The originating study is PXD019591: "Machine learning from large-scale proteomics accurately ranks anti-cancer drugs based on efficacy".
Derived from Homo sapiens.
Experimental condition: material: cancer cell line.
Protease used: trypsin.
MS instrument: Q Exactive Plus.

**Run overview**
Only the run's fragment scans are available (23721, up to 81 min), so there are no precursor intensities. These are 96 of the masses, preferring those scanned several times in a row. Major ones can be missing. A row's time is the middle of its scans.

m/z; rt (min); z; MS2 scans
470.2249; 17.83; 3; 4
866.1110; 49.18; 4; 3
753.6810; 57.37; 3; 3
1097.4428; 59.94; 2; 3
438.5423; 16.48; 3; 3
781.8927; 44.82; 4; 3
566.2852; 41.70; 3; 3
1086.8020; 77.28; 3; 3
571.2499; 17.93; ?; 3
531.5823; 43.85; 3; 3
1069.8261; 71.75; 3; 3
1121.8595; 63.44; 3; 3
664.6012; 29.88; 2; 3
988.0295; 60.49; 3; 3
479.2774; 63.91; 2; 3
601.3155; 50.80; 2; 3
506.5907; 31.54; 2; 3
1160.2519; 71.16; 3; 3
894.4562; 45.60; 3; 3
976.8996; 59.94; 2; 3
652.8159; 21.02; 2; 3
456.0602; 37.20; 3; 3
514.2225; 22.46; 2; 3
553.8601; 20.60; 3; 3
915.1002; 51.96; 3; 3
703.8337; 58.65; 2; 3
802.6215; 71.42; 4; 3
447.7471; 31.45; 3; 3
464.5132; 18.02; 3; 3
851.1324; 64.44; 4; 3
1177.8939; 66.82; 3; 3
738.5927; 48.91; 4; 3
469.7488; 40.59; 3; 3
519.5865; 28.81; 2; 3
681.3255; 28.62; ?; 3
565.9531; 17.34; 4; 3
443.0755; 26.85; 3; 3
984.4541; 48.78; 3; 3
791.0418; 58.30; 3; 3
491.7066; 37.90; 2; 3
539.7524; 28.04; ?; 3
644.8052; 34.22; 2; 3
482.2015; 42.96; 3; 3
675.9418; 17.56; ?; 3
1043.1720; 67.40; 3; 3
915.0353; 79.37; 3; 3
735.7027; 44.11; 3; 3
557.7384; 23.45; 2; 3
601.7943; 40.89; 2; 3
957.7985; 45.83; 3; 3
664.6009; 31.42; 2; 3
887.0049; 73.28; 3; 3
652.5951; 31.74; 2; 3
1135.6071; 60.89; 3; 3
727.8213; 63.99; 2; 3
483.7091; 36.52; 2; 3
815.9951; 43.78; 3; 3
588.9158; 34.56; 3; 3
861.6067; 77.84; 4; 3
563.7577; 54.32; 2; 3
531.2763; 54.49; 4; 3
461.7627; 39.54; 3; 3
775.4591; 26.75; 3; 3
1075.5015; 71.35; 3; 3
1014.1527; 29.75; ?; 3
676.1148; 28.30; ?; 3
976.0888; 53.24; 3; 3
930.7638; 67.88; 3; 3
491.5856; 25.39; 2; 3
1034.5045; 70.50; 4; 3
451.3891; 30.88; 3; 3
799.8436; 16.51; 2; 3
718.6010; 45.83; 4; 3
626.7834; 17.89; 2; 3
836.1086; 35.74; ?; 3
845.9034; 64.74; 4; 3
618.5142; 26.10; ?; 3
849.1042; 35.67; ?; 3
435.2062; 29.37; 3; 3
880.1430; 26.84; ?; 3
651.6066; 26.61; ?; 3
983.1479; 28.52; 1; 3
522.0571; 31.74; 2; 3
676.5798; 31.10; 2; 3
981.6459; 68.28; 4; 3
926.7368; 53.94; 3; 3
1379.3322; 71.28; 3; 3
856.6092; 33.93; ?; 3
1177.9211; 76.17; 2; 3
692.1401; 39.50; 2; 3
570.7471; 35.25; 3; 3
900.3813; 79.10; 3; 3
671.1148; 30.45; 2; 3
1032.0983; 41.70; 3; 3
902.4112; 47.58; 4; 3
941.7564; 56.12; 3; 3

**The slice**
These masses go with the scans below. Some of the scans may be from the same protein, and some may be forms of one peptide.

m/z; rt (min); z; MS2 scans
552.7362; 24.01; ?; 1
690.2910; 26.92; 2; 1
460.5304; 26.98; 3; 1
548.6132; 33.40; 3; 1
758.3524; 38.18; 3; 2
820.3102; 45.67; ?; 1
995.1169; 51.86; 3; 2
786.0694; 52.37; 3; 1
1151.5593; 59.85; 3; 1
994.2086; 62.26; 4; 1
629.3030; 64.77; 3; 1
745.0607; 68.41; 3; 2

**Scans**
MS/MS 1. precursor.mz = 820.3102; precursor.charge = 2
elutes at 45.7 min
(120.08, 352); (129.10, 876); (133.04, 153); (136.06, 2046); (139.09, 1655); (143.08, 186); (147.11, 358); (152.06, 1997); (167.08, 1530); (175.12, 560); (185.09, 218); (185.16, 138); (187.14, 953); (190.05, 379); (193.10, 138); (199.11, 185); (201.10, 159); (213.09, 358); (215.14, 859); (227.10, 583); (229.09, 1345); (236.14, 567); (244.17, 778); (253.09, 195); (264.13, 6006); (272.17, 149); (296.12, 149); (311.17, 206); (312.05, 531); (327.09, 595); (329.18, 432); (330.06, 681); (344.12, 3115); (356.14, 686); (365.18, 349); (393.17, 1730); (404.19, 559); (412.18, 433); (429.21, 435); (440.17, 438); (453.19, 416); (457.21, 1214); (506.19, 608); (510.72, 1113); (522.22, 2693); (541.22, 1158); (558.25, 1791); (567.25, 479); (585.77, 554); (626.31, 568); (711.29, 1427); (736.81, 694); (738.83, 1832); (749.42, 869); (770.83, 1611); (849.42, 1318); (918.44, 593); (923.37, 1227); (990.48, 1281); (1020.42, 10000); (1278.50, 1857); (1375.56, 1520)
Interpreted peaks: 147.11 (y1 +K) | 244.17 (y2 +P) | 404.19 (y3 +C[Carbamidomethyl]) | 711.29 (y5 +FC[Carbamidomethyl]) | 923.37 (y7 +PD) | 1020.42 (y8 +P) | 510.72 (y8^2) | 1278.50 (y10 +EE) | 1375.56 (y11 +P) | 736.81 (y12^2 +P) | 129.10 (y1-18) | 167.08 (b2-98) | 264.13 (b3-98) | 393.17 (b4-98) | 522.22 (b5-98) | 185.09 (internal-PD-28) | 199.11 (internal-PE-28) | 213.09 (internal-PD) | 227.10 (internal-PE) | 356.14 (internal-PEE) | 453.19 (internal-PPEE) | 457.21 (internal-PPDF) | 120.08 (imm. F) | 133.04 (imm. C(cam))
Interpretation: S[Phospho]PPEEPPDFC[Carbamidomethyl]C[Carbamidomethyl]PK
Estimated confidence: almost certain
Next best: n/a

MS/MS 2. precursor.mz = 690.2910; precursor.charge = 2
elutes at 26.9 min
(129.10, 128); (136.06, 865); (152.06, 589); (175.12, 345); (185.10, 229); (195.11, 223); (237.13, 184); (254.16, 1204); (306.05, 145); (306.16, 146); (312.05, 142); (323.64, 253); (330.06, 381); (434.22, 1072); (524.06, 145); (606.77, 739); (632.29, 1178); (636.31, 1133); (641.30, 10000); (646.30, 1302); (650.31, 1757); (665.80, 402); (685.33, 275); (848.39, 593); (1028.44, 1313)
Interpreted peaks: 175.12 (y1 +R) | 306.16 (y2 +M) | 434.22 (y3 +Q) | 646.30 (y5 +PD) | 254.16 (b2 +PR) | 1028.44 (y9-98) | 237.13 (b2-17) | 636.31 (b6-98) | 848.39 (b8-98) | 641.30 (p-98^2)
Interpretation: PRPSES[Phospho]PDQMR
Estimated confidence: highly likely
Next best: PRPS[Phospho]ESPDQMR, less likely
The fragments leave the site open.

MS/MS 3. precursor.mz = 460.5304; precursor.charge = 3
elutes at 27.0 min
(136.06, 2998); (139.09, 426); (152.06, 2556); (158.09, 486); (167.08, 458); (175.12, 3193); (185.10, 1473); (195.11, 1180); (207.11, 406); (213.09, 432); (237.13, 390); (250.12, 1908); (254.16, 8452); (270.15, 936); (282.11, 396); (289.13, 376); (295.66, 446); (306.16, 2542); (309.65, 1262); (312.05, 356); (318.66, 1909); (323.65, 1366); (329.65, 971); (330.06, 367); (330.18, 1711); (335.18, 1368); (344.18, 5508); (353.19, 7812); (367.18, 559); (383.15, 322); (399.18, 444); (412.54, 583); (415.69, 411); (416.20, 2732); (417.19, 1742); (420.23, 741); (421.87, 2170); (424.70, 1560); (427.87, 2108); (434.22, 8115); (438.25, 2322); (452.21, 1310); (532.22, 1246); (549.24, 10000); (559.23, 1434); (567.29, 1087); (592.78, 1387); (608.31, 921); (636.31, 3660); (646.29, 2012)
Same neutral mass as scan 2, at another charge and at about the same time. The peaks in common include scan 2's b2, y1, y2, y3 and y5.
Interpreted peaks: 175.12 (y1 +R) | 306.16 (y2 +M) | 434.22 (y3 +Q) | 549.24 (y4 +D) | 646.29 (y5 +P) | 323.65 (y5^2) | 254.16 (b2 +PR) | 438.25 (b4 +PS) | 567.29 (b5 +E) | 158.09 (y1-17) | 289.13 (y2-17) | 417.19 (y3-17) | 532.22 (y4-17) | 592.78 (y10-98^2) | 237.13 (b2-17) | 420.23 (b4-18) | 636.31 (b6-98) | 318.66 (b6-98^2) | 367.18 (b7-98^2) | 424.70 (b8-98^2) | 427.87 (p-98^3) | 213.09 (internal-PD)
Interpretation: PRPSES[Phospho]PDQMR
Estimated confidence: almost certain
Next best: n/a

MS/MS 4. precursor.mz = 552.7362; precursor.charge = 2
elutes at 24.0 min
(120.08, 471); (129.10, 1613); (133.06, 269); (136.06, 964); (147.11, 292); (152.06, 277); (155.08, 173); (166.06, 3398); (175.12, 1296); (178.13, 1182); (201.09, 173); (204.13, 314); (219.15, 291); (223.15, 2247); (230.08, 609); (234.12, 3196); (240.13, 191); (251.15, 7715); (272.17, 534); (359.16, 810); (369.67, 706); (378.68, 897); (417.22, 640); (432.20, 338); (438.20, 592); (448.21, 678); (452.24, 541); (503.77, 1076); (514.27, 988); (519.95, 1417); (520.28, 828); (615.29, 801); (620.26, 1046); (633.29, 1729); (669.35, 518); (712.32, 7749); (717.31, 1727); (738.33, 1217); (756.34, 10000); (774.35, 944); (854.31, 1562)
Interpreted peaks: 175.12 (y1 +R) | 272.17 (y2 +P) | 432.20 (y3 +C[Carbamidomethyl]) | 854.31 (y7) | 251.15 (b2 +LH) | 756.34 (y7-98) | 378.68 (y7-98^2) | 223.15 (a2)
Interpretation: LHPGTS[Phospho]C[Carbamidomethyl]PR
Estimated confidence: about even
Next best: LHPGT[Phospho]SC[Carbamidomethyl]PR, less likely
The fragments leave the site open.

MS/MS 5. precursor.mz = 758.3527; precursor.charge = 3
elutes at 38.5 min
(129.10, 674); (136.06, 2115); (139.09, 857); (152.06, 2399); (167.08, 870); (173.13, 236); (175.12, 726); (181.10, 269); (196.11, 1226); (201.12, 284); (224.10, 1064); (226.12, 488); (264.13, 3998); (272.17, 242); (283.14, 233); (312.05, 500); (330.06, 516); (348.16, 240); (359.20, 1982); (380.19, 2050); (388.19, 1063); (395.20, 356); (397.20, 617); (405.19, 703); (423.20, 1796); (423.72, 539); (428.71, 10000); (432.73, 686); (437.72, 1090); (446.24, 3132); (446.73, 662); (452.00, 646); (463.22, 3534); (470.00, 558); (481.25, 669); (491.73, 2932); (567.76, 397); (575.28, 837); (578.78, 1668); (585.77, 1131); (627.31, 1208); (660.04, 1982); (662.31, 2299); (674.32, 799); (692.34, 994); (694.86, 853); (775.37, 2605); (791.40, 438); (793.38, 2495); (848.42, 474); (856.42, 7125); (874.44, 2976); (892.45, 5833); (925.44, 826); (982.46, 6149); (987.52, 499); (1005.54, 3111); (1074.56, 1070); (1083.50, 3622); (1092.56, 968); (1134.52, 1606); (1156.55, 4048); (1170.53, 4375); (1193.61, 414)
Interpreted peaks: 175.12 (y1 +R) | 359.20 (y3 +PS) | 446.24 (y4 +S) | 575.28 (y5 +E) | 662.31 (y6 +S) | 380.19 (y7^2 +P) | 856.42 (y8 +P) | 428.71 (y8^2) | 423.20 (b4) | 692.34 (b7 +PTA) | 793.38 (b8 +T) | 397.20 (b8^2) | 892.45 (b9 +V) | 446.73 (b9^2) | 1005.54 (b10 +L) | 1092.56 (b11 +S) | 1193.61 (b12 +T) | 925.44 (y9-98) | 463.22 (y9-98^2) | 982.46 (y10-98) | 491.73 (y10-98^2) | 1083.50 (y11-98) | 1170.53 (y12-98) | 585.77 (y12-98^2) | 181.10 (b2-18) | 405.19 (b4-18) | 674.32 (b7-18) | 775.37 (b8-18) | 388.19 (b8-18^2) | 874.44 (b9-18) | 437.72 (b9-18^2) | 987.52 (b10-18) | 1074.56 (b11-18) | 395.20 (a4) | 173.13 (internal-TV-28) | 201.12 (internal-TV)
Interpretation: TPSHPTATVLSTGS[Phospho]PPSESPSR
Estimated confidence: almost certain
Next best: n/a

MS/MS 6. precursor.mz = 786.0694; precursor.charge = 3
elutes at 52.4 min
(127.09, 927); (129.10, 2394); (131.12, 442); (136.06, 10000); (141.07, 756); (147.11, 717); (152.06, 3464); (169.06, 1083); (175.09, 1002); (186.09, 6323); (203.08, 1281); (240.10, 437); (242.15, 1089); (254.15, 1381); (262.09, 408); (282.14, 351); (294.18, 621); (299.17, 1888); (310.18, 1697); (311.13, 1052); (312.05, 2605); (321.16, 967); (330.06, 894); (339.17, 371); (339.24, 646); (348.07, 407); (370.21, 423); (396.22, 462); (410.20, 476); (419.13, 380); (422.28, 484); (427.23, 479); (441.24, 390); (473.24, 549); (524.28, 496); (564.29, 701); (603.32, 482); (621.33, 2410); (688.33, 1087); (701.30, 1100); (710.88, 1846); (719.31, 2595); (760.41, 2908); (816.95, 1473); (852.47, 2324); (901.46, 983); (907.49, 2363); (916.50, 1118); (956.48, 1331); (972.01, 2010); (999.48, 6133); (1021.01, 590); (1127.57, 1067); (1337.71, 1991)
Interpreted peaks: 147.11 (y1 +K) | 310.18 (y2 +Y) | 473.24 (y3 +Y) | 688.33 (y5 +NT) | 999.48 (y8 +PVD) | 1127.57 (y9 +K) | 564.29 (y9^2) | 1337.71 (y11 +PL) | 901.46 (y15^2) | 186.09 (b2 +AN) | 299.17 (b3 +L) | 427.23 (b4 +Q) | 129.10 (y1-18) | 710.88 (y12-98^2) | 760.41 (y13-98^2) | 816.95 (y14-98^2) | 852.47 (y15-98^2) | 916.50 (y16-98^2) | 956.48 (y16-18^2) | 1021.01 (y17-17^2) | 169.06 (b2-17) | 282.14 (b3-17) | 410.20 (b4-17) | 242.15 (internal-LQ) | 339.24 (internal-PLK) | 370.21 (internal-LQQ) | 441.24 (internal-LQQA)
Interpretation: ANLQQAIVT[Phospho]PLKPVDNTYYK
Estimated confidence: almost certain
Next best: n/a

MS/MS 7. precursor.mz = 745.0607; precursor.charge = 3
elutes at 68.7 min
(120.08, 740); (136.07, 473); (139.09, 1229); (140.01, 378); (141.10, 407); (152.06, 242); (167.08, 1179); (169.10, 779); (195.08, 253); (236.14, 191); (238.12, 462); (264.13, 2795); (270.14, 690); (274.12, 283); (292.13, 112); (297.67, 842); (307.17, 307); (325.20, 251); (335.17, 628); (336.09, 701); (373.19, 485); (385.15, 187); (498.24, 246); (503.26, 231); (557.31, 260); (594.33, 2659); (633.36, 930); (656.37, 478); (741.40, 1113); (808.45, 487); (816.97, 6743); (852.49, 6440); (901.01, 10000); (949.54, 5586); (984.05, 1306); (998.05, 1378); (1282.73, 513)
Interpreted peaks: none
Interpretation: no peptide assigned

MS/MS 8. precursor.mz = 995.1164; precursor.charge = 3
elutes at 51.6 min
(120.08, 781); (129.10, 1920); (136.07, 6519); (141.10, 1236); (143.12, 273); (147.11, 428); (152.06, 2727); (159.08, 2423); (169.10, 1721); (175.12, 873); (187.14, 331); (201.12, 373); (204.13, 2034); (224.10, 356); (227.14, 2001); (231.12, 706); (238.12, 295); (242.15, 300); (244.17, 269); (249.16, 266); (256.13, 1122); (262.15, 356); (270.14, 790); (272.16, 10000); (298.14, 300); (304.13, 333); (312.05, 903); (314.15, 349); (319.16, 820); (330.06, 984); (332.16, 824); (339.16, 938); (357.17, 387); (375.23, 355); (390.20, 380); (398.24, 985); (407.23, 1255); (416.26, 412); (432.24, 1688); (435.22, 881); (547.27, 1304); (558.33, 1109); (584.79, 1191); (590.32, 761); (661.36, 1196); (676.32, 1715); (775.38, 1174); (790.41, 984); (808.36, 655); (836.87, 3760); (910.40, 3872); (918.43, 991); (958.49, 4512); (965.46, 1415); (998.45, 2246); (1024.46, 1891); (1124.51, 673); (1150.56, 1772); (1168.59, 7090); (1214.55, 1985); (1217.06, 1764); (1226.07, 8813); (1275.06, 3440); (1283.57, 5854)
Interpreted peaks: 147.11 (y1 +K) | 204.13 (y2 +G) | 319.16 (y3 +D) | 432.24 (y4 +L) | 547.27 (y5 +D) | 676.32 (y6 +E) | 775.38 (y7 +V) | 1168.59 (y11) | 584.79 (y11^2) | 1275.06 (y23^2) | 159.08 (b2 +TG) | 272.16 (b3 +L) | 435.22 (b4 +Y) | 129.10 (y1-18) | 1150.56 (y11-18) | 918.43 (y17-98^2) | 998.45 (y18-98^2) | 1226.07 (y23-98^2) | 244.17 (a3) | 407.23 (a4) | 141.10 (internal-PA-28) | 169.10 (internal-PA) | 201.12 (internal-TV) | 238.12 (internal-PAS-18) | 256.13 (internal-PAS) | 332.16 (internal-YPA) | 357.17 (internal-PAST)
Interpretation: TGLYPASTVC[Carbamidomethyl]PTREDS[Phospho]PPQAVEDLDGK
Estimated confidence: highly likely
Next best: TGLYPASTVC[Carbamidomethyl]PT[Phospho]REDSPPQAVEDLDGK, less likely
The fragments leave the site open.

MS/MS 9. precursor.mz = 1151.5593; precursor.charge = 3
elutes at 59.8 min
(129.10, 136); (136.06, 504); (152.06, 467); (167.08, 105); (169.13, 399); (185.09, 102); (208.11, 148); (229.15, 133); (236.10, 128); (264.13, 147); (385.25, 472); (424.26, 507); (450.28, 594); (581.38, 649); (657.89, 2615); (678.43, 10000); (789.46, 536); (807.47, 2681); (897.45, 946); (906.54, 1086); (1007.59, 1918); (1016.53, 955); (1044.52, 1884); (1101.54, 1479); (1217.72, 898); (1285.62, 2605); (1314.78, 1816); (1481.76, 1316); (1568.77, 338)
Interpreted peaks: 229.15 (y2 +PL) | 385.25 (y3 +R) | 581.38 (y5 +PV) | 678.43 (y6 +P) | 807.47 (y7 +E) | 906.54 (y8 +V) | 1007.59 (y9 +T) | 1217.72 (y11 +PL) | 1314.78 (y12 +P) | 657.89 (y12^2) | 424.26 (b4) | 897.45 (b9) | 1044.52 (b10 +F) | 1101.54 (b11 +G) | 1285.62 (b13 +PS) | 1481.76 (b15 +PV) | 1568.77 (b16 +S) | 789.46 (y7-18) | 1016.53 (a10) | 167.08 (internal-PS-18) | 185.09 (internal-PS) | 450.28 (internal-PPVR)
Interpretation: RGPLSQNGSFGPSPVSGGEC[Carbamidomethyl]S[Phospho]PPLTVEPPVRPL
Estimated confidence: highly likely
Next best: RGPLSQNGSFGPSPVS[Phospho]GGEC[Carbamidomethyl]SPPLTVEPPVRPL, less likely
The fragments leave the site open.

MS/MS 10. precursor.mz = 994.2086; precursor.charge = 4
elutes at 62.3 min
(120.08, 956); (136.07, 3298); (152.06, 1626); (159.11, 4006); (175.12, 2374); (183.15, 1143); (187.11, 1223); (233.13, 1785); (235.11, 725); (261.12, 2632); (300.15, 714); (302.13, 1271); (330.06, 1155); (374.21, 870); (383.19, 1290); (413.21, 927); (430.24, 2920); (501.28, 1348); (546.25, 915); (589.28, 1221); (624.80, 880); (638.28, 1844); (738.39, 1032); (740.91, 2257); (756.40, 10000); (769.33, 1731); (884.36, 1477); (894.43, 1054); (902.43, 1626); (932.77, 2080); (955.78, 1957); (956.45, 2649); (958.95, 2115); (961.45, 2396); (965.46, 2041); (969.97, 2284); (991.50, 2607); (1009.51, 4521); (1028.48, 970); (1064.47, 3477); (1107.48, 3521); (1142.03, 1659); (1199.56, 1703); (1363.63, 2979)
Interpreted peaks: 175.12 (y1 +R) | 430.24 (y4 +PAS) | 501.28 (y5 +A) | 756.40 (y8 +PGT) | 1107.48 (y11 +PSS[Phospho]) | 261.12 (b2 +YP) | 374.21 (b3 +L) | 546.25 (b5 +GD) | 1064.47 (b10) | 1363.63 (b13 +LAD) | 1028.48 (b19^2) | 932.77 (b26^3) | 956.45 (b27^3 +A) | 738.39 (y8-18) | 1009.51 (y11-98) | 413.21 (b4-18) | 233.13 (a2) | 300.15 (internal-LAD) | 383.19 (internal-PLGD) | 120.08 (imm. F)
Interpretation: YPLGDGC[Carbamidomethyl]STLLADVLQTHNAAFQEHGAPSS[Phospho]PGTAPASR
Estimated confidence: highly likely
Next best: YPLGDGC[Carbamidomethyl]STLLADVLQTHNAAFQEHGAPS[Phospho]SPGTAPASR, less likely
The fragments leave the site open.

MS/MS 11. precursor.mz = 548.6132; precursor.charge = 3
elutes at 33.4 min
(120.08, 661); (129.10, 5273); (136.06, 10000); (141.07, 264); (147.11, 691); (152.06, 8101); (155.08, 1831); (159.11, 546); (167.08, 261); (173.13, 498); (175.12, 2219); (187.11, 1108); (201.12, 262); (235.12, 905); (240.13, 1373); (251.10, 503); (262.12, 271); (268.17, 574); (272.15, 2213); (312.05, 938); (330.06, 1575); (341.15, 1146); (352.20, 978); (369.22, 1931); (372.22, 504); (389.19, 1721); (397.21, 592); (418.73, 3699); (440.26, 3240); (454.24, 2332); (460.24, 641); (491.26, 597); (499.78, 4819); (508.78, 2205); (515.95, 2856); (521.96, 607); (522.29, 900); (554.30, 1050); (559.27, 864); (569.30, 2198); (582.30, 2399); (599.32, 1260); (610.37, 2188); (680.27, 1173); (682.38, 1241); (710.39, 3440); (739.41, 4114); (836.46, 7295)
Interpreted peaks: 175.12 (y1 +R) | 369.22 (y3 +PP) | 440.26 (y4 +A) | 569.30 (y5 +E) | 682.38 (y6 +L) | 739.41 (y7 +G) | 836.46 (y8 +P) | 418.73 (y8^2) | 680.27 (b5) | 352.20 (y3-17) | 341.15 (b3-98) | 454.24 (b4-98) | 582.30 (b5-98) | 710.39 (b6-98) | 515.95 (p-98^3) | 155.08 (internal-PG) | 268.17 (internal-PGL) | 397.21 (internal-PGLE)
Interpretation: RDS[Phospho]LQKPGLEAPPR
Estimated confidence: almost certain
Next best: n/a

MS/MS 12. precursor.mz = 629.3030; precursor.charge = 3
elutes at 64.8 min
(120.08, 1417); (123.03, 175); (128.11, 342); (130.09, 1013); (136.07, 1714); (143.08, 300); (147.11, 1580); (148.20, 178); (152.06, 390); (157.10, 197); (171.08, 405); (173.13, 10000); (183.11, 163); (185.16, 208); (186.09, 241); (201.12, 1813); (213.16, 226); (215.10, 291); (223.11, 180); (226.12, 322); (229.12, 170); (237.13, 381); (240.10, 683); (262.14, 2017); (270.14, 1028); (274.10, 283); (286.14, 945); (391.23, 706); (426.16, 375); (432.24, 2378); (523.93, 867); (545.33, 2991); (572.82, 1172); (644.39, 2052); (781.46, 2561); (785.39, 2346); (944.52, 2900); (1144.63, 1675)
Interpreted peaks: 147.11 (y1 +K) | 262.14 (y2 +D) | 432.24 (y4 +GL) | 545.33 (y5 +L) | 644.39 (y6 +V) | 781.46 (y7 +H) | 391.23 (y7^2) | 944.52 (y8 +Y) | 1144.63 (y10 +SL) | 572.82 (y10^2) | 201.12 (b2 +SL) | 130.09 (y1-17) | 183.11 (b2-18) | 270.14 (b3-98) | 173.13 (a2) | 185.16 (internal-VL-28) | 213.16 (internal-VL) | 229.12 (internal-LD) | 237.13 (internal-HV) | 274.10 (internal-SGE) | 286.14 (internal-GLD)
Interpretation: SLS[Phospho]TSGESLYHVLGLDK
Estimated confidence: about even
Next best: SLSTS[Phospho]GESLYHVLGLDK, less likely; SLST[Phospho]SGESLYHVLGLDK, less likely; S[Phospho]LSTSGESLYHVLGLDK, less likely
The fragments leave the site open.

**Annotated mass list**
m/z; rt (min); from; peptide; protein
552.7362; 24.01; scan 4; LHPGTS[Phospho]C[Carbamidomethyl]PR (site uncertain); MEX3B
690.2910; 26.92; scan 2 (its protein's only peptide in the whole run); PRPSES[Phospho]PDQMR (site uncertain); PER3 (rests on one peptide)
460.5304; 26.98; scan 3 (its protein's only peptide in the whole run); PRPSES[Phospho]PDQMR; PER3 (rests on one peptide)
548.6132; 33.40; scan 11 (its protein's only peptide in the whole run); RDS[Phospho]LQKPGLEAPPR; LATS2 (rests on one peptide)
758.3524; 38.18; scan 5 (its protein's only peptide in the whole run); TPSHPTATVLSTGS[Phospho]PPSESPSR; PER3 (rests on one peptide)
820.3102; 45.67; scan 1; S[Phospho]PPEEPPDFC[Carbamidomethyl]C[Carbamidomethyl]PK; IKBKG
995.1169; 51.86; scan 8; TGLYPASTVC[Carbamidomethyl]PTREDS[Phospho]PPQAVEDLDGK (site uncertain); GATA1
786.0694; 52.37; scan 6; ANLQQAIVT[Phospho]PLKPVDNTYYK; TPX2
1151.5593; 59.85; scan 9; RGPLSQNGSFGPSPVSGGEC[Carbamidomethyl]S[Phospho]PPLTVEPPVRPL (site uncertain); MIA3
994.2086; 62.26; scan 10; YPLGDGC[Carbamidomethyl]STLLADVLQTHNAAFQEHGAPSS[Phospho]PGTAPASR (site uncertain); PITPNM2
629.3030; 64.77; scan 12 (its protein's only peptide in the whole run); SLS[Phospho]TSGESLYHVLGLDK (site uncertain); DNAJC5 (rests on one peptide)
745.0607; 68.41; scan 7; unknown; -

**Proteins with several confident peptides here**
- Scans 2, 3 and 5: 2 peptides of Period circadian protein homolog 3 (PER3, P56645). These scans cover residues 935-945 and 1035-1056 of its 1201 residues.